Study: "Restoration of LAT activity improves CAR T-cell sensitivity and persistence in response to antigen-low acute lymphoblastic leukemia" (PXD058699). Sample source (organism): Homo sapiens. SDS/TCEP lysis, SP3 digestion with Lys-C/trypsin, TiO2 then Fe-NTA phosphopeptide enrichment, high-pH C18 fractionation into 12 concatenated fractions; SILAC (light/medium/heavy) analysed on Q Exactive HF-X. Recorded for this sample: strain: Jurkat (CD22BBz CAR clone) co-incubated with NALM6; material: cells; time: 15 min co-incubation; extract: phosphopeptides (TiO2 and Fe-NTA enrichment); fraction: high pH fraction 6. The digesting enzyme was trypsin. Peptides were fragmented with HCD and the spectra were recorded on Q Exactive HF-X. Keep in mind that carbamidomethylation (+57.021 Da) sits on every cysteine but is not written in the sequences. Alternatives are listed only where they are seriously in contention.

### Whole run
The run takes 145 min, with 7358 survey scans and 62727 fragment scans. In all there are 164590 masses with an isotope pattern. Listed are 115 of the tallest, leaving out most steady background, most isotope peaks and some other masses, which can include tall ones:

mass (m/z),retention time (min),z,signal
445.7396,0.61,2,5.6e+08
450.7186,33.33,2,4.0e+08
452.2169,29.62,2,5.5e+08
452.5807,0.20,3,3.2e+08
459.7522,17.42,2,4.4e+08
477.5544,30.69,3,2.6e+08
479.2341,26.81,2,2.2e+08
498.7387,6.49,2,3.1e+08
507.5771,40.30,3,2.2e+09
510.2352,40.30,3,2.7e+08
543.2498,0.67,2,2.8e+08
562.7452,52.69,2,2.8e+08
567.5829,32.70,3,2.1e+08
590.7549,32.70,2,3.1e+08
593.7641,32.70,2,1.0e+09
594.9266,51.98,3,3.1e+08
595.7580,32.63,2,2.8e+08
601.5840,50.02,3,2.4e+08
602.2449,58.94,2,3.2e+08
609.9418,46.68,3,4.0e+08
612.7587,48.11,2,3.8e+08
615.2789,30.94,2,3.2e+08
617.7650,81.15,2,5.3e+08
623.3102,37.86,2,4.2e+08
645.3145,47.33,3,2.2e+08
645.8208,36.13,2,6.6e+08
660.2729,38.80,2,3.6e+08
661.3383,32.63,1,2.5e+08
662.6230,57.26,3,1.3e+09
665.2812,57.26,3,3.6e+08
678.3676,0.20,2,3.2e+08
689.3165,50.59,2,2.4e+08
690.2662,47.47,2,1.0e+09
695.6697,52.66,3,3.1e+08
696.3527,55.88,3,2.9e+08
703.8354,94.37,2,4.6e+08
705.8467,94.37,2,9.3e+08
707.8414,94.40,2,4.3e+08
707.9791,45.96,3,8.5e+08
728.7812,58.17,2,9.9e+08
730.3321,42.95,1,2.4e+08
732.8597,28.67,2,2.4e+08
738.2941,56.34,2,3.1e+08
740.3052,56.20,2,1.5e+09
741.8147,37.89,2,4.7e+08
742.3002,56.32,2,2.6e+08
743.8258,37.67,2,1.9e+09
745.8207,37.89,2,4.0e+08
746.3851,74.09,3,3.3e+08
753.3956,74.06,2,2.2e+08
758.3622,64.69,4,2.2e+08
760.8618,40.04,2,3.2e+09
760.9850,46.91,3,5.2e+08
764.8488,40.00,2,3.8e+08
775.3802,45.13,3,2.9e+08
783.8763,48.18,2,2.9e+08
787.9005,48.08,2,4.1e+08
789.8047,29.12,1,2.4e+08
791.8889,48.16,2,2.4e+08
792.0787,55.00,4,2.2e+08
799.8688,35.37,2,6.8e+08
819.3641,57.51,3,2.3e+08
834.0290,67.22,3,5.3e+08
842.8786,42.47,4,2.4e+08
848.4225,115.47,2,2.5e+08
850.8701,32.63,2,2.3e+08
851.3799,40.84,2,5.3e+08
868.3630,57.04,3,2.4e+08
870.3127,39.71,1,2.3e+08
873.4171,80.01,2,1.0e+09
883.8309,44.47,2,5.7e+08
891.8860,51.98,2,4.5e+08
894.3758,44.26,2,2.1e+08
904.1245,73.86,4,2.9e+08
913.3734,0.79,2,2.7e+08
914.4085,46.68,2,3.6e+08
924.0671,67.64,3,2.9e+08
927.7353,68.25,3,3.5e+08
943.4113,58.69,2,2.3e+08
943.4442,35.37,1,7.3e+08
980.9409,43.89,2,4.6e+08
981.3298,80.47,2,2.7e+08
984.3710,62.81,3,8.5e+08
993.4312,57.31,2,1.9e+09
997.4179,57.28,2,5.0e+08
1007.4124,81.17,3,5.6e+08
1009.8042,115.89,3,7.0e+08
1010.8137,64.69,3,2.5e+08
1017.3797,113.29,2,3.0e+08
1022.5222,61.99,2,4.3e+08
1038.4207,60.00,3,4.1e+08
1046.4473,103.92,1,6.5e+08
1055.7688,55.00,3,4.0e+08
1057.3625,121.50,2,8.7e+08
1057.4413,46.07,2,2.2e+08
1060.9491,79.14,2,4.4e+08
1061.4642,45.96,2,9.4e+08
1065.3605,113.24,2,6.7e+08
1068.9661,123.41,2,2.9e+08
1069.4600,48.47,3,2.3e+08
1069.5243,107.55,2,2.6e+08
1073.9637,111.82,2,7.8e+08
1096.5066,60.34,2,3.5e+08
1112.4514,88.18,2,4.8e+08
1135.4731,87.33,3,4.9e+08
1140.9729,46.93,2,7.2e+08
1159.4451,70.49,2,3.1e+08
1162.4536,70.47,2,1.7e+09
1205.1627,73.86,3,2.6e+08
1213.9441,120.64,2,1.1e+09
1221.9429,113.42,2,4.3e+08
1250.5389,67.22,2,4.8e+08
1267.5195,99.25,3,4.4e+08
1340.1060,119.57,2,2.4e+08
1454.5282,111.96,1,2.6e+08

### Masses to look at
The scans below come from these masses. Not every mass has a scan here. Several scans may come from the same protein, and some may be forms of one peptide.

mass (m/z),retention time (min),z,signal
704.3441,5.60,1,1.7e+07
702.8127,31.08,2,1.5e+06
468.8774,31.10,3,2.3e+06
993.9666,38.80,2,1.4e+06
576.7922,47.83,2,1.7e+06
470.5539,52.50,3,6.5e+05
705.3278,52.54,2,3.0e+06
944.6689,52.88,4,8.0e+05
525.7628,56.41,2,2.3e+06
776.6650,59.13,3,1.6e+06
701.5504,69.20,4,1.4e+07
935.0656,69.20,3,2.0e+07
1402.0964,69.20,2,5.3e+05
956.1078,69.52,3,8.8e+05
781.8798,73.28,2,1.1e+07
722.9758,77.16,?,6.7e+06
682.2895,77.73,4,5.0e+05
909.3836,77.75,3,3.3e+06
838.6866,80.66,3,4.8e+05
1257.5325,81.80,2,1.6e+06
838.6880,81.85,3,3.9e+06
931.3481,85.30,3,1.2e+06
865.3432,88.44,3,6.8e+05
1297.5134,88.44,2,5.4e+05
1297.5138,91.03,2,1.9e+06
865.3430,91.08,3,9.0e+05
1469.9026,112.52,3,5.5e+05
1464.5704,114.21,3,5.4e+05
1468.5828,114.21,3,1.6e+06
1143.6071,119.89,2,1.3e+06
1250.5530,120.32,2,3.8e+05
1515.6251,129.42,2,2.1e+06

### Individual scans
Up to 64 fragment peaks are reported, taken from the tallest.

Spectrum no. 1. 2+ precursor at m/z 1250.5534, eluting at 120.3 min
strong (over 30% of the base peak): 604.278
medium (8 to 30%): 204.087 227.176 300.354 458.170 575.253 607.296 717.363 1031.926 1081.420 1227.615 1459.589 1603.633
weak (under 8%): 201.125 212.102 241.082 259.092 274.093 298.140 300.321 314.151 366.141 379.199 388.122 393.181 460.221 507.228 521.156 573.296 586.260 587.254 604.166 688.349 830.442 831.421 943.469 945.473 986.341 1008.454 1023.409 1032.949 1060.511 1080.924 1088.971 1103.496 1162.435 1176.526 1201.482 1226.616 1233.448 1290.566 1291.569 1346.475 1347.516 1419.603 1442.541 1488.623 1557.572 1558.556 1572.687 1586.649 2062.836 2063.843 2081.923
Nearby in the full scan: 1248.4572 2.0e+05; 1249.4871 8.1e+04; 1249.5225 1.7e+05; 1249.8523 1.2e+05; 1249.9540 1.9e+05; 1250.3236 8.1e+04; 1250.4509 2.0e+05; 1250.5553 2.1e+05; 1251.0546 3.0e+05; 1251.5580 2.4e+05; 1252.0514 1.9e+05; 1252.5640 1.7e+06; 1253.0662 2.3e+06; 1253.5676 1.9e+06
What each peak is: y3 +MDK (393.181); y4 +N (507.228); y5 +P (604.278); y6 +L (717.363); y7 +I (830.442); y8 +D (945.473); y9 +D (1060.511); y11 +DD (1290.566); y12 +E (1419.603); y18++ (1080.924); b2 +IL (227.176); y5-H2O (586.260); y5-NH3 (587.254); y13-H3PO4 (1488.623); y14-H3PO4 (1603.633); y18-H3PO4 (2062.836); y18-H3PO4++ (1031.926); b14-H3PO4 (1572.687); internal PN (212.102); internal PNMD (458.170); internal PSFQ (460.221); y18++ M+1 (1081.420); y11 M+1 (1291.569); y18-H3PO4 M+1 (2063.843)
ID: ILLPSFQDS[+79.9663]EDDDDILPNMDK (confidence 0.95)
Protein: Mis18-binding protein 1 (MIS18BP1, Q6P0N0)

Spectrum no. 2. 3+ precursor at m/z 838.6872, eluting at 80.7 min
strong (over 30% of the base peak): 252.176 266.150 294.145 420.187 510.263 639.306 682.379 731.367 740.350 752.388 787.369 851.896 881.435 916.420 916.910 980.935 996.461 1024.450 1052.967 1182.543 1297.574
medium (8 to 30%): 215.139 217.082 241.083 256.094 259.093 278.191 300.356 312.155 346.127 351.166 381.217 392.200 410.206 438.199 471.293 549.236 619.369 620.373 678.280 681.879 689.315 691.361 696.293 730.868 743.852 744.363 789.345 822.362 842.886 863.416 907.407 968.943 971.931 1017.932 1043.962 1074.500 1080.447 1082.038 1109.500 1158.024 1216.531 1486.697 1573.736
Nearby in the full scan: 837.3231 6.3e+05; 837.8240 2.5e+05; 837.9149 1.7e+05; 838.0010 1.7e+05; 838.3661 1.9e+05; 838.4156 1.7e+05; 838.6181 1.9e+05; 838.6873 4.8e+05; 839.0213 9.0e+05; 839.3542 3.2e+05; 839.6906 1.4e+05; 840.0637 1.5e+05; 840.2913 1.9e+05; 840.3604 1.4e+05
What each peak is: y2 +AR[+6.0201] (252.176); y3 +E (381.217); y4 +E (510.263); y5 +E (639.306); y6 +L (752.388); y7 +E (881.435); y8 +D (996.461); y9 +W (1182.543); y10 +D (1297.574); y12 +GK[+4.0251] (1486.697); y12++ (743.852); y13 +S (1573.736); y13++ (787.369); y14++ +E (851.896); y15++ +E (916.420); y16++ +E (980.935); y17++ +S (1024.450); y18++ +G (1052.967); y19++ +L (1109.500); y7-H2O (863.416); y14-H2O++ (842.886); y15-H2O++ (907.407); y16-H2O++ (971.931); y18-H2O++ (1043.962); b3-H3PO4 (312.155); internal SE (217.082); internal EE-H2O (241.083); internal EE (259.093); internal SEE (346.127)
ID: ES[+79.9663]LGSEEESGK[+4.0251]DWDELEEEAR[+6.0201] (confidence 0.90) or ESLGS[+79.9663]EEESGK[+4.0251]DWDELEEEAR[+6.0201] (confidence 0.10)
The doubt is over which residue is modified.
Protein: FACT complex subunit SPT16 (SUPT16H, Q9Y5B9)

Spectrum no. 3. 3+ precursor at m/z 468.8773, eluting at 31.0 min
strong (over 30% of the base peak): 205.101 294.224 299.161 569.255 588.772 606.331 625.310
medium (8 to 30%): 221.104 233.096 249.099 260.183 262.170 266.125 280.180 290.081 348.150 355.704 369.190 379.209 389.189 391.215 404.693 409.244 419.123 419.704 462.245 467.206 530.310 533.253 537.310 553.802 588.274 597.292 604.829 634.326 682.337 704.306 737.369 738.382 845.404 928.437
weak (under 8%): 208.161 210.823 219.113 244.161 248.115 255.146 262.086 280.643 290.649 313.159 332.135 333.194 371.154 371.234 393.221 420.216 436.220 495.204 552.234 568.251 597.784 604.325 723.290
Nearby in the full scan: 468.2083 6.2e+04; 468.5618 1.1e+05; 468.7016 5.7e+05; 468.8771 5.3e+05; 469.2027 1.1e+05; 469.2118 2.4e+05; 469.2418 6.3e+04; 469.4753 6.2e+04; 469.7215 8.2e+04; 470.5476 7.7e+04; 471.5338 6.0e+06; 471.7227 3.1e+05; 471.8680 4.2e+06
What each peak is: y2 +EK[+4.0251] (280.180); y4 +CE (569.255); y5 +L (682.337); y6 +Y (845.404); b3 +LQH (379.209); b5 +T[+79.9663]Y (723.290); y2-H2O (262.170); y3-H2O (391.215); y4-NH3 (552.234); y7-H3PO4 (928.437); y8-H3PO4++ (533.253); b4-H3PO4 (462.245); b5-H3PO4 (625.310); b5-H3PO4++ (313.159); parent-H3PO4+++ (436.220); internal CEE (419.123)
ID: LQHT[+79.9663]YLCEEK[+4.0251] (confidence 0.99)
Protein: Mis18-binding protein 1 (MIS18BP1, Q6P0N0)

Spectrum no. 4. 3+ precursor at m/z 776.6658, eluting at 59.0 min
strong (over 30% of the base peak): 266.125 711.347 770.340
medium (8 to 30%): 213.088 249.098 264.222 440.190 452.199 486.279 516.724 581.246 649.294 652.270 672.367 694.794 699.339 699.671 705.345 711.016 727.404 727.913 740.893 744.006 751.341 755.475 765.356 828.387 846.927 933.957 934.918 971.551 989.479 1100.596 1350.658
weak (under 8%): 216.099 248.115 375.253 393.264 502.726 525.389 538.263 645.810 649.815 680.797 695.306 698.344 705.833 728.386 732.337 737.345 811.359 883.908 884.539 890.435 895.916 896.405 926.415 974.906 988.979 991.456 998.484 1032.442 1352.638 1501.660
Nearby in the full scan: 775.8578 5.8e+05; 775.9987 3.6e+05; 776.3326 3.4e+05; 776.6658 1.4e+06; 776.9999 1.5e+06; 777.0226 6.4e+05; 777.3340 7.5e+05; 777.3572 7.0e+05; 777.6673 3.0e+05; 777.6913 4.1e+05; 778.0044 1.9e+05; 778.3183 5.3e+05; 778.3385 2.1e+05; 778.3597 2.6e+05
What each peak is: y2 +IK[+4.0251] (264.222); y3 +E (393.264); y4 +K[+4.0251] (525.389); y6 +TE (755.475); y8 +SE (971.551); y8++ (486.279); y9 +E (1100.596); b2 +HQ (266.125); b4 +SS (440.190); b6 +PD (652.270); b7 +L (765.356); y3-H2O (375.253); y15-H3PO4++ (895.916); b2-H2O (248.115); b2-NH3 (249.098); parent-H3PO4+++ (744.006)
ID: HQSSPDLS[+79.9663]S[+79.9663]EESETEK[+4.0251]EIK[+4.0251] (confidence 0.99)
Protein: Mis18-binding protein 1 (MIS18BP1, Q6P0N0)

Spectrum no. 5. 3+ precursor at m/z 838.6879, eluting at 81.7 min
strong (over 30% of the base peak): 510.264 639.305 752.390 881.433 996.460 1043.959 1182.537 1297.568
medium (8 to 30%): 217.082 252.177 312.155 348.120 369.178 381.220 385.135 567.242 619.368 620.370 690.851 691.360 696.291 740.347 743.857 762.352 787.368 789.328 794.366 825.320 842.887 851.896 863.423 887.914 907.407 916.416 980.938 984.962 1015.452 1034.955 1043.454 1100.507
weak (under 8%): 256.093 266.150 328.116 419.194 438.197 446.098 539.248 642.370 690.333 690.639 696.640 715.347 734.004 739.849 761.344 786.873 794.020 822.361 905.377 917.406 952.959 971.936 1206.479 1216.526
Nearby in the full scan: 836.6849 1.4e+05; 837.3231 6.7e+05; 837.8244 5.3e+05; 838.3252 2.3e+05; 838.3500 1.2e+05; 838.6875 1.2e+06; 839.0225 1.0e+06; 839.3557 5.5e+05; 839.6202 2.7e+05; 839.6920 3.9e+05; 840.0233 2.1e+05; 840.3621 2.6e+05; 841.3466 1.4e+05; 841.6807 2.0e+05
The same precursor as scan 2. A modification may sit on another residue here, which would move the fragments between the two sites. The peaks in common include scan 2's y8, y9, y10, y12++, y13++, y14++, y15++ and y16++.
What each peak is: y2 +AR[+6.0201] (252.177); y3 +E (381.220); y4 +E (510.264); y5 +E (639.305); y6 +L (752.390); y7 +E (881.433); y8 +D (996.460); y9 +W (1182.537); y10 +D (1297.568); y11++ +K[+4.0251] (715.347); y12++ +G (743.857); y13++ +S (787.368); y14++ +E (851.896); y15++ +E (916.416); y16++ +E (980.938); b2 +ES (217.082); y7-H2O (863.423); y14-H2O++ (842.887); y15-H2O++ (907.407); y16-H2O++ (971.936); y17-H3PO4++ (1015.452); y18-H3PO4++ (1043.959); y19-H3PO4++ (1100.507); b3-H2O (312.155); b4-H2O (369.178)
ID: ESLGS[+79.9663]EEESGK[+4.0251]DWDELEEEAR[+6.0201] (confidence 0.98)
Protein: FACT complex subunit SPT16 (SUPT16H, Q9Y5B9)

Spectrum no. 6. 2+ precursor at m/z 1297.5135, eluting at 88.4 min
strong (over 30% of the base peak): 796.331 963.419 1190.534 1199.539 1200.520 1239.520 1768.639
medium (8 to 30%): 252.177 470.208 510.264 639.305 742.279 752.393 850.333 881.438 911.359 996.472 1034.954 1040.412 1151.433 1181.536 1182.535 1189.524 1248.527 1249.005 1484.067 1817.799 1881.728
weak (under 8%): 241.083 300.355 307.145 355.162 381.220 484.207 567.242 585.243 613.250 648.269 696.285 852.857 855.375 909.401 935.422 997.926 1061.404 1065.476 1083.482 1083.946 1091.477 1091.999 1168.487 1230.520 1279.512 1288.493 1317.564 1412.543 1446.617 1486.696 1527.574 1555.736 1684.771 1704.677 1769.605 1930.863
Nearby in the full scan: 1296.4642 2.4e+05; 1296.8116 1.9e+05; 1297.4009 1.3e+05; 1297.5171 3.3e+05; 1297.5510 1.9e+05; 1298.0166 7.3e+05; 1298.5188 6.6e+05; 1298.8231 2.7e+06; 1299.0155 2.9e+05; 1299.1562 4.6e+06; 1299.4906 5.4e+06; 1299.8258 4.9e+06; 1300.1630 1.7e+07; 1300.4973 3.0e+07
Compared with scan 5, the neutral mass is about 79.97 Da heavier. Recurring here: that scan's y2, y3, y4, y5, y6, y7, y8 and y9.
What each peak is: y2 +AR[+6.0201] (252.177); y3 +E (381.220); y4 +E (510.264); y5 +E (639.305); y6 +L (752.393); y7 +E (881.438); y8 +D (996.472); y9 +W (1182.535); y12 +GK[+4.0251]D (1486.696); y13-H3PO4 (1555.736); y14-H3PO4 (1684.771); y18-H3PO4++ (1083.946); b6-H3PO4 (585.243); parent-H3PO4++ (1248.527); parent-H2O++ (1288.493)
ID: ESLGS[+79.9663]EEES[+79.9663]GK[+4.0251]DWDELEEEAR[+6.0201] (confidence 0.65) or ES[+79.9663]LGSEEES[+79.9663]GK[+4.0251]DWDELEEEAR[+6.0201] (confidence 0.30)
The doubt is over which residue is modified.
Protein: FACT complex subunit SPT16 (SUPT16H, Q9Y5B9)

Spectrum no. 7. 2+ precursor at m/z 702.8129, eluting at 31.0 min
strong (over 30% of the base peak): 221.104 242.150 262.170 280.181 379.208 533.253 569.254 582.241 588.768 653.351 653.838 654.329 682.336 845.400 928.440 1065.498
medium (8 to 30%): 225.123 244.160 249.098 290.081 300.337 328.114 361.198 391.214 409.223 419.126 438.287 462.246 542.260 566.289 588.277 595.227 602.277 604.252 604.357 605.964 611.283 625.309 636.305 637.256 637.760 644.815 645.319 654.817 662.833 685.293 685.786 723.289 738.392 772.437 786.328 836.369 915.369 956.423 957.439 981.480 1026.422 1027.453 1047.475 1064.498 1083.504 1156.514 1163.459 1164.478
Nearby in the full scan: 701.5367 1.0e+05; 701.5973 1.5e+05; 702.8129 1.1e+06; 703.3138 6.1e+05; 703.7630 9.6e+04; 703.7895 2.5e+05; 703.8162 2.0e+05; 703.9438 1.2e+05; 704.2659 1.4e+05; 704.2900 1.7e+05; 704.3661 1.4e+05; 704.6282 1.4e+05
Same neutral mass as scan 3, at another charge and at about the same time. The peaks in common include scan 3's b3, b5, y2, y4, y5 and y6.
What each peak is: y2 +EK[+4.0251] (280.181); y3 +E (409.223); y4 +C (569.254); y5 +L (682.336); y6 +Y (845.400); y7 +T[+79.9663] (1026.422); y8++ +H (582.241); b2 +LQ (242.150); b3 +H (379.208); b5 +T[+79.9663]Y (723.289); b6 +L (836.369); y2-H2O (262.170); y3-H2O (391.214); y7-H3PO4 (928.440); y8-H3PO4 (1065.498); y8-H3PO4++ (533.253); y9-NH3++ (637.760); b2-NH3 (225.123); b3-H2O (361.198); b4-H3PO4 (462.246); b5-H3PO4 (625.309); b6-H3PO4 (738.392); b9-H3PO4 (1156.514); internal CE (290.081); internal CEE (419.126); internal HT[+79.9663]YL (595.227)
ID: LQHT[+79.9663]YLCEEK[+4.0251] (confidence 0.99)
Protein: Mis18-binding protein 1 (MIS18BP1, Q6P0N0)

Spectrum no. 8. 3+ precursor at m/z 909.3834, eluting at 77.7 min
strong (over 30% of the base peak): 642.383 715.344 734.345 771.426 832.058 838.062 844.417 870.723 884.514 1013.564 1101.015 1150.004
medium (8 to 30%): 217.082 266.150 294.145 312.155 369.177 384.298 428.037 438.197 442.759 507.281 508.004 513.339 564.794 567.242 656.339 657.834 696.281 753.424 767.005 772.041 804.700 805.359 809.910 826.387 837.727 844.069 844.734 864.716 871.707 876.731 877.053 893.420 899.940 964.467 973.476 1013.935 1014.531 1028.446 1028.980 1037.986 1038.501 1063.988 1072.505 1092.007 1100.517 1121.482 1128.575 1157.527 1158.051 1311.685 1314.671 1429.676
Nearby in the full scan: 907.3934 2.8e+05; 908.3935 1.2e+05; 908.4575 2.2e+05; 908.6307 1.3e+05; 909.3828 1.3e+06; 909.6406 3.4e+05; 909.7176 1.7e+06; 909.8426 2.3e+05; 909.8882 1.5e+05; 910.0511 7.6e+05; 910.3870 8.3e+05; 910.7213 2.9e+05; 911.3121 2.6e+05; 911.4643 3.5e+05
What each peak is: y3 +AR[+6.0201]K[+4.0251] (384.298); y4 +E (513.339); y5 +E (642.383); y6 +E (771.426); y7 +L (884.514); y7++ (442.759); y8 +E (1013.564); y8++ (507.281); y9 +D (1128.575); y9++ (564.794); y10 +W (1314.671); y10++ (657.834); y11 +D (1429.676); y11++ (715.344); y13++ +GK[+4.0251] (809.910); y14++ +S[+79.9663] (893.420); b2 +ES (217.082); y6-H2O (753.424); y14-H3PO4++ (844.417); y16-H3PO4++ (973.476); y16-NH3++ (1013.935); y17-H3PO4++ (1037.986); y18-H3PO4++ (1121.482); y19-H3PO4++ (1150.004); b3-H2O (312.155); b4-H2O (369.177); parent-H3PO4+++ (876.731)
ID: ESLGS[+79.9663]EEES[+79.9663]GK[+4.0251]DWDELEEEAR[+6.0201]K[+4.0251] (confidence 0.99)
Protein: FACT complex subunit SPT16 (SUPT16H, Q9Y5B9)

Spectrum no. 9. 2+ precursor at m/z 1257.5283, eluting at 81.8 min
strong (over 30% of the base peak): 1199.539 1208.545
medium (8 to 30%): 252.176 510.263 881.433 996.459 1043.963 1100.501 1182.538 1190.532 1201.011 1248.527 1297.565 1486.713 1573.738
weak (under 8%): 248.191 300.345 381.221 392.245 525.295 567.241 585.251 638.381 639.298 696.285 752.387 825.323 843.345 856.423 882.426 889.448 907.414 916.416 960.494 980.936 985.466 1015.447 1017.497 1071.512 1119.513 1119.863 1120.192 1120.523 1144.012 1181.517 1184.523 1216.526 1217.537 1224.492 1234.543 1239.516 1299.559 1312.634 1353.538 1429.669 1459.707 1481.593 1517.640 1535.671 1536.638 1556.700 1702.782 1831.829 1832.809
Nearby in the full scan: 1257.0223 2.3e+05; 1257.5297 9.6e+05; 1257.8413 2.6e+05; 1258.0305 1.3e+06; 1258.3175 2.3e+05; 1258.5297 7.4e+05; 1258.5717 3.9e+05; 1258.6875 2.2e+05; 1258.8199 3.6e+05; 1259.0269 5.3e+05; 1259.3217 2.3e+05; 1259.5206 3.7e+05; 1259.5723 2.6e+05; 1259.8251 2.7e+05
Same neutral mass as scan 5, at another charge and at about the same time. Recurring here: that scan's y5, y6, y7, y8, y9, y10, y15++ and y16++.
What each peak is: y2 +AR[+6.0201] (252.176); y3 +E (381.221); y4 +E (510.263); y5 +E (639.298); y6 +L (752.387); y7 +E (881.433); y8 +D (996.459); y9 +W (1182.538); y10 +D (1297.565); y12 +GK[+4.0251] (1486.713); y13 +S (1573.738); y14 +E (1702.782); y15 +E (1831.829); y15++ (916.416); y16++ +E (980.936); y13-NH3 (1556.700); y15-H2O++ (907.414); y17-H3PO4++ (1015.447); y18-H3PO4++ (1043.963); y19-H3PO4++ (1100.501); y20-H3PO4++ (1144.012); b6-H3PO4 (585.251); b8-H3PO4 (843.345); b11-H3PO4 (1119.513); b12-H3PO4 (1234.543); parent-H3PO4++ (1208.545); parent-H2O++ (1248.527); b11-H3PO4 M+1 (1120.523)
ID: ESLGS[+79.9663]EEESGK[+4.0251]DWDELEEEAR[+6.0201] (confidence 0.99)
Protein: FACT complex subunit SPT16 (SUPT16H, Q9Y5B9)

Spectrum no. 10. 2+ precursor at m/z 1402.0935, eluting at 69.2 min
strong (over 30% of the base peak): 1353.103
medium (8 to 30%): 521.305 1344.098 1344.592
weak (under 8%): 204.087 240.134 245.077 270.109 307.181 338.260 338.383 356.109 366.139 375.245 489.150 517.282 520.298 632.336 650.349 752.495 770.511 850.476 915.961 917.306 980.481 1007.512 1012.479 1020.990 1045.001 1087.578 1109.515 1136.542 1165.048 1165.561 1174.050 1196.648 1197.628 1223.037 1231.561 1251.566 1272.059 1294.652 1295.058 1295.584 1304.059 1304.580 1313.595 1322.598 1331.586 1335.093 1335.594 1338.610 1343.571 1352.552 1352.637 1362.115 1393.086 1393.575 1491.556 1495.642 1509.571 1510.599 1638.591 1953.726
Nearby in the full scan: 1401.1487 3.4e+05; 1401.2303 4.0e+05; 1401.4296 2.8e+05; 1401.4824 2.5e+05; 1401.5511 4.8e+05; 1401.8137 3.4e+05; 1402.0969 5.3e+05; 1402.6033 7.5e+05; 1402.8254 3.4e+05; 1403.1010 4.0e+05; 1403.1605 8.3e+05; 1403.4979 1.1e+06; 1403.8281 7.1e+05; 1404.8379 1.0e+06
What each peak is: y7 (850.476); y10 +AED (1165.561); y20++ (1223.037); b12 (1509.571); b13 +E (1638.591); b16 +AED (1953.726); y3-H3PO4 (307.181); y7-H3PO4 (752.495); y11-H3PO4 (1196.648); y16-H3PO4++ (915.961); y17-H3PO4++ (980.481); y18-H3PO4++ (1045.001); y19-H3PO4++ (1109.515); y20-H3PO4++ (1174.050); y21-H3PO4++ (1231.561); y21-NH3++ (1272.059); b12-H2O (1491.556); parent-H3PO4++ (1353.103); parent-H2O++ (1393.086); parent-NH3++ (1393.575); internal ED (245.077)
ID: NEDEEEEEEEK[+4.0251]DEAEDLLGR[+6.0201]GS[+79.9663]R[+6.0201] (confidence 0.90)
Protein: FACT complex subunit SPT16 (SUPT16H, Q9Y5B9)

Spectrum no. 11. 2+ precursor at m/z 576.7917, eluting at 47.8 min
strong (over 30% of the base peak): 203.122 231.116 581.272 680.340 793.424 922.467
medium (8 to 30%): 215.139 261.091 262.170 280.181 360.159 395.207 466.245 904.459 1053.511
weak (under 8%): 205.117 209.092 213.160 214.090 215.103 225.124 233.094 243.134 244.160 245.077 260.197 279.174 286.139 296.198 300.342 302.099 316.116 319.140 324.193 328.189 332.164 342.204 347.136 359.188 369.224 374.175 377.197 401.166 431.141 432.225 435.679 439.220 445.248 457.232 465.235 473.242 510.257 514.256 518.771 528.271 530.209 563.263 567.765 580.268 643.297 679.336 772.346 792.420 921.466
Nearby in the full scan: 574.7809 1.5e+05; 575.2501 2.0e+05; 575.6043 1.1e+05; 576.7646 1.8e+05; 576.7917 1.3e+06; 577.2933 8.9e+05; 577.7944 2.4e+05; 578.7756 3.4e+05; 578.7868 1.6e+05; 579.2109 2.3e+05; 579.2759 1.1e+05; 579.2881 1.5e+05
What each peak is: y2 +EK[+4.0251] (280.181); y3 +D (395.207); y4 +A (466.245); y5 +D (581.272); y6 +V (680.340); y7 +I (793.424); y8 +E (922.467); y9 +M (1053.511); b2 +VM (231.116); b3 +E (360.159); b4 +I (473.242); y2-H2O (262.170); y3-H2O (377.197); y5-H2O (563.263); y8-H2O (904.459); a2 (203.122); a3 (332.164); a4 (445.248); internal IV (213.160); internal VD (215.103); internal EI-CO (215.139); internal EI-H2O (225.124); internal ME-CO (233.094); internal EI (243.134); internal DE (245.077); internal ME (261.091); internal VDA (286.139); internal DAD (302.099); internal ADE (316.116); internal EIV-H2O (324.193); internal IVD (328.189); internal EIV (342.204); internal MEI (374.175); internal VDAD (401.166); internal DADE (431.141); internal EIVD (457.232)
ID: VMEIVDADEK[+4.0251] (confidence 0.99)
Protein: FACT complex subunit SPT16 (SUPT16H, Q9Y5B9)

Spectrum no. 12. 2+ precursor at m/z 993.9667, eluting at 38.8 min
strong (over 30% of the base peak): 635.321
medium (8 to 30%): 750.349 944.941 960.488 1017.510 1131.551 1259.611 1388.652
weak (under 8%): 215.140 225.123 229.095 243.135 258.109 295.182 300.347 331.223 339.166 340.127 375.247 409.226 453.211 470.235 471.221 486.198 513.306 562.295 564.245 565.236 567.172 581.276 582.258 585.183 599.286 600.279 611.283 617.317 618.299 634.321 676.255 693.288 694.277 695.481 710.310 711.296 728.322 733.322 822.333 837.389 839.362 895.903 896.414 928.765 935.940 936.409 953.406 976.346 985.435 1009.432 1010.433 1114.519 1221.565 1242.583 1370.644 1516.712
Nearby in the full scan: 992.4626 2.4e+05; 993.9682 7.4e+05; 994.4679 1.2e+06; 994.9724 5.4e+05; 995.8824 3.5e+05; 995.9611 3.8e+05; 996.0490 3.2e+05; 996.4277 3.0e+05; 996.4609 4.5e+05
What each peak is: y2 +NR[+6.0201] (295.182); y3 +N (409.226); y5 +PE (635.321); y6 +D (750.349); y8 +PI (960.488); y9 +G (1017.510); y10 +N (1131.551); y11 +Q (1259.611); y12 +E (1388.652); y13 +Q (1516.712); b2 +EL (243.135); b4 +NN (471.221); b5 +Q (599.286); b6 +E (728.322); y5-H2O (617.317); y5-NH3 (618.299); y6-NH3 (733.322); y10-NH3 (1114.519); y11-NH3 (1242.583); y12-H2O (1370.644); b2-H2O (225.123); b3-H2O (339.166); b4-H2O (453.211); b5-NH3 (582.258); b6-H2O (710.310); b6-NH3 (711.296); b7-NH3 (839.362); b8-NH3 (953.406); b9-H2O (1009.432); a2 (215.140); internal NN (229.095); internal QE (258.109); internal LNNQ (470.235); internal NNQE (486.198); b9-H2O M+1 (1010.433)
ID: ELNNQEQNGPIDPENNR[+6.0201] (confidence 0.99)
Protein: Telomerase-binding protein EST1A (SMG6, Q86US8)

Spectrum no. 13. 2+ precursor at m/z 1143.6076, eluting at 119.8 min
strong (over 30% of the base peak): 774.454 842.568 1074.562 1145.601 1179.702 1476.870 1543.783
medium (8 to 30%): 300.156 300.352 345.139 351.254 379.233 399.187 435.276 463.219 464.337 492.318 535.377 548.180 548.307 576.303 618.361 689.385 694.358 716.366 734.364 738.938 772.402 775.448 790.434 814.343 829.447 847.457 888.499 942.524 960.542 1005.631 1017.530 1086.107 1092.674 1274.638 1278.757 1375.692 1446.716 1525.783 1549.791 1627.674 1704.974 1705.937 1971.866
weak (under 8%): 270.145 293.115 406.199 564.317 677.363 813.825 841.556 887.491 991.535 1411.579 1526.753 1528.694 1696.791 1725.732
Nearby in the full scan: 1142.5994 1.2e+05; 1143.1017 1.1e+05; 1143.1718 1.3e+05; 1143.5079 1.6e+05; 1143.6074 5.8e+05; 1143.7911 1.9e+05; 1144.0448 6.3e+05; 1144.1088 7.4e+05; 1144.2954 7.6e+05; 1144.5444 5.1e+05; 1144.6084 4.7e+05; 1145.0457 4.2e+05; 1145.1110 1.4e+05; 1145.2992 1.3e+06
What each peak is: y3 +SLK[+4.0251] (351.254); y4 +I (464.337); y5 +A (535.377); y8 +PPL (842.568); y9 +Y (1005.631); y10 +S (1092.674); y11 +S (1179.702); y12 +V (1278.757); y14 +PT (1476.870); y14++ (738.938); y16 +PM (1704.974); y17-H3PO4++ (887.491); internal PPLA (379.233); internal PPLAI (492.318)
ID: LLSTS[+79.9663]PMPTVSSYPPLAISLK[+4.0251] (confidence 0.90)
Protein: Homeobox protein cut-like 1 (CUX1, P39880)

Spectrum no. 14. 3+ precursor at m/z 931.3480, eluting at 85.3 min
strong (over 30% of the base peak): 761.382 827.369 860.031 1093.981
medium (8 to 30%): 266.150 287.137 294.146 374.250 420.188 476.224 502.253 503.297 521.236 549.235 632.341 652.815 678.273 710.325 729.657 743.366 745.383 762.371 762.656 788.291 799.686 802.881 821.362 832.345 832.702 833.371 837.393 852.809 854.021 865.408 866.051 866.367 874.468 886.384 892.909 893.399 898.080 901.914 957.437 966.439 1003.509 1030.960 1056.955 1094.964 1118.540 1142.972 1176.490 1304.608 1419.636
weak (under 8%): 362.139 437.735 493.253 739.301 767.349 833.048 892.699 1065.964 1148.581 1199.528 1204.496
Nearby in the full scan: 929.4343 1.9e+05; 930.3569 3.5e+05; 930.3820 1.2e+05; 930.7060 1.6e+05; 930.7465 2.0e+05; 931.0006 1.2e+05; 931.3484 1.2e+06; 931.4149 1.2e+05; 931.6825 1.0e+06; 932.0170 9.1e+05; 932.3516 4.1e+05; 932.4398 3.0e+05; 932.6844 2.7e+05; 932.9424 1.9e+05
What each peak is: y3 +ARK (374.250); y4 +E (503.297); y5 +E (632.341); y6 +E (761.382); y7 +L (874.468); y7++ (437.735); y8 +E (1003.509); y8++ (502.253); y9 +D (1118.540); y10 +W (1304.608); y10++ (652.815); y11 +D (1419.636); y11++ (710.325); y13++ +GK (802.881); y14++ +S[+79.9663] (886.384); y6-H2O (743.366); y8-H2O++ (493.253); y14-H3PO4++ (837.393); y15-H3PO4++ (901.914); y16-H3PO4++ (966.439); y17-H3PO4++ (1030.960); y19-H3PO4++ (1142.972); y20-H3PO4++ (1199.528)
ID: ES[+79.9663]LGS[+79.9663]EEES[+79.9663]GKDWDELEEEARK (confidence 0.95)
Protein: FACT complex subunit SPT16 (SUPT16H, Q9Y5B9)

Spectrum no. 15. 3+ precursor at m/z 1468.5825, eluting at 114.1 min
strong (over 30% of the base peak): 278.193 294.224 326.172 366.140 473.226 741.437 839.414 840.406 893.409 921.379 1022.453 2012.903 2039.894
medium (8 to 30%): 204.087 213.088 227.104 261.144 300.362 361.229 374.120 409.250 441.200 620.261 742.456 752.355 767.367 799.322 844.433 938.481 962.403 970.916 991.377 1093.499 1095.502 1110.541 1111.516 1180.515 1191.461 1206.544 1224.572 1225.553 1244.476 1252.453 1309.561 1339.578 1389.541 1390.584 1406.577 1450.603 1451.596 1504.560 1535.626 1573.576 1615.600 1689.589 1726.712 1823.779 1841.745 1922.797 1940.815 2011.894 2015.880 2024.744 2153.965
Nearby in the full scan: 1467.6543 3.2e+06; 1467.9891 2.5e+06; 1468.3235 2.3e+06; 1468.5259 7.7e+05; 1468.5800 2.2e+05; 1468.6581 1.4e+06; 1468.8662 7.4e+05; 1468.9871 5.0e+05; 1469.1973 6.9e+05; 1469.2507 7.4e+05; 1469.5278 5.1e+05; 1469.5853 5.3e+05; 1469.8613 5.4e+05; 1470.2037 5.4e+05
What each peak is: y2 +IR[+6.0201] (294.224); y3 +D (409.250); y7 (767.367); y9 +GS[+79.9663] (991.377); y11 +AE (1191.461); b10 (1095.502); b11 +E (1224.572); b12 +D (1339.578); b15 +EEE (1726.712); b16 +D (1841.745); b16++ (921.379); b17 +V (1940.815); b17++ (970.916); b18 +V (2039.894); y9-H3PO4 (893.409); y10-H3PO4 (1022.453); y11-H3PO4 (1093.499); y13-H3PO4 (1389.541); y14-H3PO4 (1504.560); y18-H3PO4 (2024.744); b11-H2O (1206.544); b13-H2O (1450.603); b13-NH3 (1451.596); b17-H2O (1922.797); b17-NH3++ (962.403); a18 (2011.894); internal EDE (374.120); a18 M+1 (2012.903)
ID: EMGSQEGTR[+6.0201]LEDEEEDVVIEDFEEDS[+79.9663]EAEGS[+79.9663]GGEDDIR[+6.0201] (confidence 0.90)
Protein: Telomerase-binding protein EST1A (SMG6, Q86US8)

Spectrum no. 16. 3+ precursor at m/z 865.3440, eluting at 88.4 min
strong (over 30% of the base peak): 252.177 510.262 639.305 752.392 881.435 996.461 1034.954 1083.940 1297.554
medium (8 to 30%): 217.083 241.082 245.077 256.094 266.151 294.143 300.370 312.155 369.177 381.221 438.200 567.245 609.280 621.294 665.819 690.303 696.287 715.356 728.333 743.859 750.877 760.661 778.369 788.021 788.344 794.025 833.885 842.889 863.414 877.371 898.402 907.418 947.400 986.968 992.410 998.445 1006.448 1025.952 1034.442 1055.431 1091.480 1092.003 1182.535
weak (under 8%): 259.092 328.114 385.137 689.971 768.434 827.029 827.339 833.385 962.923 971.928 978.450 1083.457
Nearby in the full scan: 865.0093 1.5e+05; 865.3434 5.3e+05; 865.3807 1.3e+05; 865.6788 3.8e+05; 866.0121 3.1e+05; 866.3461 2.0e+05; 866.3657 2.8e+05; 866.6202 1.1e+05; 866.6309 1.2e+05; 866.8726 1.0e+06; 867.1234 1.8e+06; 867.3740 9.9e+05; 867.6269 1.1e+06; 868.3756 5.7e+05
Against scan 9, the neutral mass is about 79.97 Da heavier. The peaks in common include scan 9's y3, y4, y5, y6, y7, y8, y9 and y10.
What each peak is: y2 +AR[+6.0201] (252.177); y3 +E (381.221); y4 +E (510.262); y5 +E (639.305); y6 +L (752.392); y7 +E (881.435); y8 +D (996.461); y9 +W (1182.535); y10 +D (1297.554); y11++ +K[+4.0251] (715.356); y12++ +G (743.859); b2 +ES (217.083); y5-H2O (621.294); y7-H2O (863.414); y8-H2O (978.450); y13-H3PO4++ (778.369); y14-H3PO4++ (842.889); y15-H3PO4++ (907.418); y15-H2O++ (947.400); y16-H3PO4++ (971.928); y17-H3PO4++ (1055.431); y18-H3PO4++ (1083.940); b3-H2O (312.155); b4-H2O (369.177); internal EE-H2O (241.082); internal DE (245.077); internal EE (259.092)
ID: ESLGS[+79.9663]EEES[+79.9663]GK[+4.0251]DWDELEEEAR[+6.0201] (confidence 0.99)
Protein: FACT complex subunit SPT16 (SUPT16H, Q9Y5B9)

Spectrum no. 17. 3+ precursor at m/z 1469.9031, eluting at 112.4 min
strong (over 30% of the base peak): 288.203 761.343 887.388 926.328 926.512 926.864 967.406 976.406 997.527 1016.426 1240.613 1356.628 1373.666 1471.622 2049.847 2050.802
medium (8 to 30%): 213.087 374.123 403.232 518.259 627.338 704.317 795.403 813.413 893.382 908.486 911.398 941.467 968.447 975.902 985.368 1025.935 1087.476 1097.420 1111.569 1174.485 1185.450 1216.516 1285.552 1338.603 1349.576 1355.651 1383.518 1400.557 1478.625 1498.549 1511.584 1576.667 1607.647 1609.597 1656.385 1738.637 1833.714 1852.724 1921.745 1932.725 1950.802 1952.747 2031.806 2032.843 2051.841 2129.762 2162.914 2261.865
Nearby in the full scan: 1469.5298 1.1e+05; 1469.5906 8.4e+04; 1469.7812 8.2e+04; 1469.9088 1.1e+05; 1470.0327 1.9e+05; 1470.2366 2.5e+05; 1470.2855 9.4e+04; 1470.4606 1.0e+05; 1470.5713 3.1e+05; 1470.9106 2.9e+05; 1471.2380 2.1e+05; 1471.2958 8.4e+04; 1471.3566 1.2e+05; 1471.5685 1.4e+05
What each peak is: y2 +IR (288.203); y3 +D (403.232); y4 +D (518.259); y6 +GE (704.317); y7 +G (761.343); y9 +GS[+79.9663] (985.368); y11 +AE (1185.450); b12 (1349.576); b13 +E (1478.625); b14 +E (1607.647); b17 +EDV (1950.802); b17++ (975.902); b18 +V (2049.847); b19 +I (2162.914); y9-H3PO4 (887.388); y10-H3PO4 (1016.426); y13-H3PO4 (1383.518); y14-H3PO4 (1498.549); y33-NH3++ (1921.745); b2-CH4SO (213.087); b10-H2O (1087.476); b11-H2O (1216.516); b16-H2O (1833.714); b18-H2O (2031.806); b18-NH3 (2032.843); internal EDE (374.123); b17++ M+1 (976.406)
ID: EM[+15.9949]GSQEGTRLEDEEEDVVIEDFEEDS[+79.9663]EAEGS[+79.9663]GGEDDIR (confidence 0.90)
Protein: Telomerase-binding protein EST1A (SMG6, Q86US8)

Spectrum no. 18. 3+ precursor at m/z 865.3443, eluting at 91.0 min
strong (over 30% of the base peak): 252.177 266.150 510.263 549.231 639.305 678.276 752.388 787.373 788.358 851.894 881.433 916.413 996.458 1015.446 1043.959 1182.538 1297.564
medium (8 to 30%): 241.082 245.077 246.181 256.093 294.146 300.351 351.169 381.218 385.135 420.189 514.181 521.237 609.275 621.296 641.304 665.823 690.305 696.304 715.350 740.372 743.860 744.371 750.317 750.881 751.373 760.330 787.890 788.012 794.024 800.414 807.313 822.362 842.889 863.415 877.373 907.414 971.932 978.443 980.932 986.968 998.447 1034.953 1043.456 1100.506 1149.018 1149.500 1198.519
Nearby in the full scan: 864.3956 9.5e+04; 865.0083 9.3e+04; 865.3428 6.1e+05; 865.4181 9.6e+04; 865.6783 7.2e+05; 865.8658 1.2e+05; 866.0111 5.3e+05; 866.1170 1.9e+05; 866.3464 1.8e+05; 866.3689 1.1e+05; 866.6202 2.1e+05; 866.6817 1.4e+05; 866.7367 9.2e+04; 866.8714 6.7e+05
The same precursor as scan 16, but 3 min later. A modification may sit on another residue here, which would move the fragments between the two sites. Shared peaks include that scan's y5, y6, y7, y8, y9, y10, y11++ and y12++.
What each peak is: y2 +AR[+6.0201] (252.177); y3 +E (381.218); y4 +E (510.263); y5 +E (639.305); y6 +L (752.388); y7 +E (881.433); y8 +D (996.458); y9 +W (1182.538); y10 +D (1297.564); y11++ +K[+4.0251] (715.350); y12++ +G (743.860); y13++ +S (787.373); y14++ +E (851.894); y15++ +E (916.413); y16++ +E (980.932); y19++ +LGS[+79.9663] (1149.500); y5-H2O (621.296); y7-H2O (863.415); y8-H2O (978.443); y14-H2O++ (842.889); y15-H2O++ (907.414); y16-H2O++ (971.932); y17-H3PO4++ (1015.446); y18-H3PO4++ (1043.959); y19-H3PO4++ (1100.506); internal DE (245.077)
ID: ES[+79.9663]LGS[+79.9663]EEESGK[+4.0251]DWDELEEEAR[+6.0201] (confidence 0.98)
Protein: FACT complex subunit SPT16 (SUPT16H, Q9Y5B9)

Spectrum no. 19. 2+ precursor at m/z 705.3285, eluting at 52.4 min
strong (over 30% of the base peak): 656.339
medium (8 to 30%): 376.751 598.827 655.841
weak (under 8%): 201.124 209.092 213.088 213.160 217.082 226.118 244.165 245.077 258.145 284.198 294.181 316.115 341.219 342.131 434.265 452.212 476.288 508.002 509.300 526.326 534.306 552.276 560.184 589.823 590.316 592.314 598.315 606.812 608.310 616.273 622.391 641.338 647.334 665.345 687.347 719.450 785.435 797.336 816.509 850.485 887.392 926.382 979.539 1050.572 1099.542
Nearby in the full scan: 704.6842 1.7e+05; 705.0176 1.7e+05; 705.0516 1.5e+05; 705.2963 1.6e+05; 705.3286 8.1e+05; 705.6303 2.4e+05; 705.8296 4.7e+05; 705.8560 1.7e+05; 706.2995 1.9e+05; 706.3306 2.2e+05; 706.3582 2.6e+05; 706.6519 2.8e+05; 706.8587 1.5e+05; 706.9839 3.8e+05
What each peak is: y7 (850.485); b2 +DE (245.077); b3 +A (316.115); b5 +ED (560.184); y5-H3PO4 (526.326); y7-H3PO4++ (376.751); y8-H3PO4++ (434.265); y10-H3PO4++ (534.306); y11-H3PO4++ (598.827); a2 (217.082); parent-H3PO4++ (656.339); internal LLG (284.198)
ID: DEAEDLLGR[+6.0201]GS[+79.9663]R[+6.0201] (confidence 0.99)
Protein: FACT complex subunit SPT16 (SUPT16H, Q9Y5B9)

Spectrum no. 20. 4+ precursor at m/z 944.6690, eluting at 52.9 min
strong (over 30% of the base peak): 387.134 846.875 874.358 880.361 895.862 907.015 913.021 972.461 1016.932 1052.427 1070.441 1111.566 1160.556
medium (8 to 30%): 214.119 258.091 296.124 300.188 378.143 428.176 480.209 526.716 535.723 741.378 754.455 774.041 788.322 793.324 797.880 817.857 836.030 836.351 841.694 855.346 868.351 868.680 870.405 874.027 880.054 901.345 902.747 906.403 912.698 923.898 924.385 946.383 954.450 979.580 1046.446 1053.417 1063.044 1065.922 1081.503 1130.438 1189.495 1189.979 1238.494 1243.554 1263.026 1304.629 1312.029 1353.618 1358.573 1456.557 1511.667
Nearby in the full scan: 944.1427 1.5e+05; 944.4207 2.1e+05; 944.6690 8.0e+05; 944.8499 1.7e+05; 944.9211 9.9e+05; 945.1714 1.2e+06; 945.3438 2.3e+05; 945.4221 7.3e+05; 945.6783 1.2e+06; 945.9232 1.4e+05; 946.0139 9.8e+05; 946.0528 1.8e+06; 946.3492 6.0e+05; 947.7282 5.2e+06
What each peak is: y6 (754.455); y21++ (1160.556); y21+++ (774.041); y23+++ +CE (870.405); y24++ +P (1353.618); y24+++ (902.747); b2 +R[+6.0201]H (300.188); b7 (855.346); b7++ (428.176); b9 +SQ (1070.441); b9++ (535.723); b12 +PCE (1456.557); y20-H3PO4++ (1063.044); y21-H3PO4++ (1111.566); y24-H3PO4++ (1304.629); b9-H3PO4 (972.461); b9-H2O (1052.427); b9-NH3 (1053.417); b9-H2O++ (526.716); internal PCE (387.134)
ID: R[+6.0201]HS[+79.9663]SVSDSQPCEPPSVGTEYSQGAS[+79.9663]PQPQHQLK[+4.0251] (confidence 0.25) or R[+6.0201]HSS[+79.9663]VSDSQPCEPPSVGTEYSQGAS[+79.9663]PQPQHQLK[+4.0251] (confidence 0.20) or R[+6.0201]HSSVS[+79.9663]DSQPCEPPSVGTEYSQGAS[+79.9663]PQPQHQLK[+4.0251] (confidence 0.10) or R[+6.0201]HS[+79.9663]SVSDSQPCEPPSVGTEYS[+79.9663]QGASPQPQHQLK[+4.0251] (confidence 0.05) or other (confidence 0.40)
The doubt is over which residue is modified.
Protein: Homeobox protein cut-like 1 (CUX1, P39880), if the peptide is right

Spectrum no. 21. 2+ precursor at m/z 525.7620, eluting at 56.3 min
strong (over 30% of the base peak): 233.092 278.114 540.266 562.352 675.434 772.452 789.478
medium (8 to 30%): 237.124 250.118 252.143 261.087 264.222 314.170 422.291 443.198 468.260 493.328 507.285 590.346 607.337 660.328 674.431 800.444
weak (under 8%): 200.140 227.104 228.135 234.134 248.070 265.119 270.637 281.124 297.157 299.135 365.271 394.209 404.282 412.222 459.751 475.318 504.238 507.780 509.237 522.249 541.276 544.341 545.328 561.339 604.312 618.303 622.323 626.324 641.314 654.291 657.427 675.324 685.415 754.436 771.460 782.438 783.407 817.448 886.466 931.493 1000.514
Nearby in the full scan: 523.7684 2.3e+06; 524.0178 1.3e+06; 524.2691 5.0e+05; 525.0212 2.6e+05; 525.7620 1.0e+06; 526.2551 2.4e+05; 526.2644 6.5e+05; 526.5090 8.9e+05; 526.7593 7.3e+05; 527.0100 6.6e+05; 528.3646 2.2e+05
What each peak is: y2 +IK[+4.0251] (264.222); y3 +T (365.271); y4 +G (422.291); y5 +A (493.328); y6 +S[+79.9663] (660.328); b2 +YN (278.114); y4-H2O (404.282); y5-H2O (475.318); y6-H3PO4 (562.352); y7-H3PO4 (675.434); y8-H3PO4 (789.478); b2-NH3 (261.087); a2 (250.118); internal NL-CO (200.140); internal NL (228.135)
ID: YNLS[+79.9663]AGTIK[+4.0251] (confidence 0.99)
Protein: Mis18-binding protein 1 (MIS18BP1, Q6P0N0)

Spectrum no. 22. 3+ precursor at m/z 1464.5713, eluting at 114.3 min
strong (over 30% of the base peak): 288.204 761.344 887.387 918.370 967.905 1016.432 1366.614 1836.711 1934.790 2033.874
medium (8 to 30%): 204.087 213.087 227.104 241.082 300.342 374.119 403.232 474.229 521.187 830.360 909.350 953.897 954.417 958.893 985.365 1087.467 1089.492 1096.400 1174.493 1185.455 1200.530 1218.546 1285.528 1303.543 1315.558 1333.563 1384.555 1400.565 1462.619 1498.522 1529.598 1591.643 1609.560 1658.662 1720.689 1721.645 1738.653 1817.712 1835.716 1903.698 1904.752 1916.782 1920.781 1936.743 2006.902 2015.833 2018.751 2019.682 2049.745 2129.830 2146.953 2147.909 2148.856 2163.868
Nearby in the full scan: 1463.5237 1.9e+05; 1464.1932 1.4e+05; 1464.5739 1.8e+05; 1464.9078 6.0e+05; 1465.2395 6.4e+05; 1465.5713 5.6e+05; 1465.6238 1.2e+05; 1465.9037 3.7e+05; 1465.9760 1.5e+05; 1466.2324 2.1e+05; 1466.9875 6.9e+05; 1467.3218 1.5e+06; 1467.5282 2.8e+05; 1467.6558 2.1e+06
Compared with scan 17, the neutral mass is about 16.00 Da lighter. Recurring here: scan 17's y2, y3, y7, y9 and y11. Moved by the same mass, divided by the ion's charge: scan 17's b12 to 1333.563, b13 to 1462.619, b14 to 1591.643, b17 to 1934.790, b17++ to 967.905.
What each peak is: y2 +IR (288.204); y3 +D (403.232); y7 (761.344); y9 +GS[+79.9663] (985.365); y11 +AE (1185.455); b10 (1089.492); b11 +E (1218.546); b12 +D (1333.563); b13 +E (1462.619); b14 +E (1591.643); b15 +E (1720.689); b16 +D (1835.716); b16++ (918.370); b17 +V (1934.790); b17++ (967.905); b18 +V (2033.874); b19 +I (2146.953); y8-H3PO4 (830.360); y9-H3PO4 (887.387); y10-H3PO4 (1016.432); y10-H2O (1096.400); y11-H3PO4 (1087.467); y14-H3PO4 (1498.522); y17-H3PO4 (1903.698); y18-H3PO4 (2018.751); b11-H2O (1200.530); b12-H2O (1315.558); b16-H2O (1817.712); b16-H2O++ (909.350); b17-H2O (1916.782); b17-H2O++ (958.893); b18-H2O (2015.833); internal EDE (374.119); internal EDFE (521.187); b16 M+1 (1836.711)
ID: EMGSQEGTRLEDEEEDVVIEDFEEDS[+79.9663]EAEGS[+79.9663]GGEDDIR (confidence 0.99)
Protein: Telomerase-binding protein EST1A (SMG6, Q86US8)

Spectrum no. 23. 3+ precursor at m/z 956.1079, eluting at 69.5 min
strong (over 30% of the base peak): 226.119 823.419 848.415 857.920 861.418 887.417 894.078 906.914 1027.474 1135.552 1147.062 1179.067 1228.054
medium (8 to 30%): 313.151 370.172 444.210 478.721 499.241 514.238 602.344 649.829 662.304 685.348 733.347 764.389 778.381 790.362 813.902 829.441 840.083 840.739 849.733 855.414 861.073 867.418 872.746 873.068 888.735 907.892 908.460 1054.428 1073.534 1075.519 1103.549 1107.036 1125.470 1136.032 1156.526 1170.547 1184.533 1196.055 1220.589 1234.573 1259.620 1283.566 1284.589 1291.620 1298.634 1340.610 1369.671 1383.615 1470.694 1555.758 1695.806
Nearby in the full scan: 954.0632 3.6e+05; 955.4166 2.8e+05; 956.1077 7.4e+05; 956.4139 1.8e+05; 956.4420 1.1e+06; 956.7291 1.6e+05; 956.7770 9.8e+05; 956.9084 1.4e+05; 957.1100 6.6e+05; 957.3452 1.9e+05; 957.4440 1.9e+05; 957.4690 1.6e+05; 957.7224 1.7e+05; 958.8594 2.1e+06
What each peak is: y5 (499.241); y6 +Y (662.304); y7 +A (733.347); y8 +G (790.362); y9 +P (887.417); y9++ (444.210); y10 +S[+79.9663] (1054.428); y11 +A (1125.470); y23++ (1228.054); y25++ +PQ (1340.610); y25+++ (894.078); b15 (1555.758); b15++ (778.381); b22++ (1184.533); y9-CH4SO (823.419); y10-H3PO4++ (478.721); y11-H3PO4 (1027.474); y11-H3PO4++ (514.238); y13-H3PO4 (1284.589); y21-H3PO4++ (1107.036); y23-H3PO4++ (1179.067); y23-CH4SO++ (1196.055); y24-NH3++ (1283.566); y25-H3PO4++ (1291.620); b22-H3PO4++ (1135.552); internal PGA (226.119); internal PQS (313.151); internal PQSG (370.172)
ID: SVPQSGPTVR[+6.0201]PQEDAWAS[+79.9663]PGAYGM[+15.9949]GGR[+6.0201] (confidence 0.90)
Protein: BAG family molecular chaperone regulator 4 (BAG4, O95429)

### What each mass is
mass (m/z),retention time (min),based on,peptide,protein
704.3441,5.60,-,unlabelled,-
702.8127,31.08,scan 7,LQHT[+79.9663]YLCEEK[+4.0251],MIS18BP1
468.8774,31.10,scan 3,LQHT[+79.9663]YLCEEK[+4.0251],MIS18BP1
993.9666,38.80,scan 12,ELNNQEQNGPIDPENNR[+6.0201],SMG6
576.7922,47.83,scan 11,VMEIVDADEK[+4.0251],SUPT16H
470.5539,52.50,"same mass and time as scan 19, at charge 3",DEAEDLLGR[+6.0201]GS[+79.9663]R[+6.0201],SUPT16H
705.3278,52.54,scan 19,DEAEDLLGR[+6.0201]GS[+79.9663]R[+6.0201],SUPT16H
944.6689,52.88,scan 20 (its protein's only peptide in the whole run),R[+6.0201]HS[+79.9663]SVSDSQPCEPPSVGTEYSQGAS[+79.9663]PQPQHQLK[+4.0251] (only a guess),"CUX1, if the peptide is right (rests on one peptide)"
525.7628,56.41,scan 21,YNLS[+79.9663]AGTIK[+4.0251],MIS18BP1
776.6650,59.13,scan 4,HQSSPDLS[+79.9663]S[+79.9663]EESETEK[+4.0251]EIK[+4.0251],MIS18BP1
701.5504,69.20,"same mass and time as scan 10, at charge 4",NEDEEEEEEEK[+4.0251]DEAEDLLGR[+6.0201]GS[+79.9663]R[+6.0201],SUPT16H
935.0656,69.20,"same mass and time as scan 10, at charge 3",NEDEEEEEEEK[+4.0251]DEAEDLLGR[+6.0201]GS[+79.9663]R[+6.0201],SUPT16H
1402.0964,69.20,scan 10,NEDEEEEEEEK[+4.0251]DEAEDLLGR[+6.0201]GS[+79.9663]R[+6.0201],SUPT16H
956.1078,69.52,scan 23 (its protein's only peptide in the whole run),SVPQSGPTVR[+6.0201]PQEDAWAS[+79.9663]PGAYGM[+15.9949]GGR[+6.0201],BAG4 (rests on one peptide)
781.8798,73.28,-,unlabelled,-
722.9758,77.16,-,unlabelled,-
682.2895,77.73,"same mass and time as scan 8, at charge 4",ESLGS[+79.9663]EEES[+79.9663]GK[+4.0251]DWDELEEEAR[+6.0201]K[+4.0251],SUPT16H
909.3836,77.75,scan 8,ESLGS[+79.9663]EEES[+79.9663]GK[+4.0251]DWDELEEEAR[+6.0201]K[+4.0251],SUPT16H
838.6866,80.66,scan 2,ES[+79.9663]LGSEEESGK[+4.0251]DWDELEEEAR[+6.0201] (site uncertain),SUPT16H
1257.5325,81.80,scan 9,ESLGS[+79.9663]EEESGK[+4.0251]DWDELEEEAR[+6.0201],SUPT16H
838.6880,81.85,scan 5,ESLGS[+79.9663]EEESGK[+4.0251]DWDELEEEAR[+6.0201],SUPT16H
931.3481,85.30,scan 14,ES[+79.9663]LGS[+79.9663]EEES[+79.9663]GKDWDELEEEARK,SUPT16H
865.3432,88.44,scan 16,ESLGS[+79.9663]EEES[+79.9663]GK[+4.0251]DWDELEEEAR[+6.0201],SUPT16H
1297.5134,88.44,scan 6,ESLGS[+79.9663]EEES[+79.9663]GK[+4.0251]DWDELEEEAR[+6.0201] (site uncertain),SUPT16H
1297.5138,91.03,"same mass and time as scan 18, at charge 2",ES[+79.9663]LGS[+79.9663]EEESGK[+4.0251]DWDELEEEAR[+6.0201],SUPT16H
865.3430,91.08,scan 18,ES[+79.9663]LGS[+79.9663]EEESGK[+4.0251]DWDELEEEAR[+6.0201],SUPT16H
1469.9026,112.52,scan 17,EM[+15.9949]GSQEGTRLEDEEEDVVIEDFEEDS[+79.9663]EAEGS[+79.9663]GGEDDIR,SMG6
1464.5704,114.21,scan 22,EMGSQEGTRLEDEEEDVVIEDFEEDS[+79.9663]EAEGS[+79.9663]GGEDDIR,SMG6
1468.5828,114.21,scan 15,EMGSQEGTR[+6.0201]LEDEEEDVVIEDFEEDS[+79.9663]EAEGS[+79.9663]GGEDDIR[+6.0201],SMG6
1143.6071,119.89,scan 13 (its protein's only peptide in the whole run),LLSTS[+79.9663]PMPTVSSYPPLAISLK[+4.0251],CUX1 (rests on one peptide)
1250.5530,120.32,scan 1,ILLPSFQDS[+79.9663]EDDDDILPNMDK,MIS18BP1
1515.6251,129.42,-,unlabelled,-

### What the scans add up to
- Scans 1, 3, 4, 7 and 21: 4 peptides of Mis18-binding protein 1 (MIS18BP1, Q6P0N0). These scans cover residues 158-167, 668-676, 765-783 and 1000-1020 of its 1132 residues.
- Scans 2, 5, 6, 8, 9, 10, 11, 14, 16, 18 and 19: 5 peptides of FACT complex subunit SPT16 (SUPT16H, Q9Y5B9). These scans cover residues 202-211, 434-456 and 978-999 of its 1047 residues.
- Scans 12, 15, 17 and 22: 2 peptides of Telomerase-binding protein EST1A (SMG6, Q86US8). These scans cover residues 100-116 and 1166-1203 of its 1419 residues.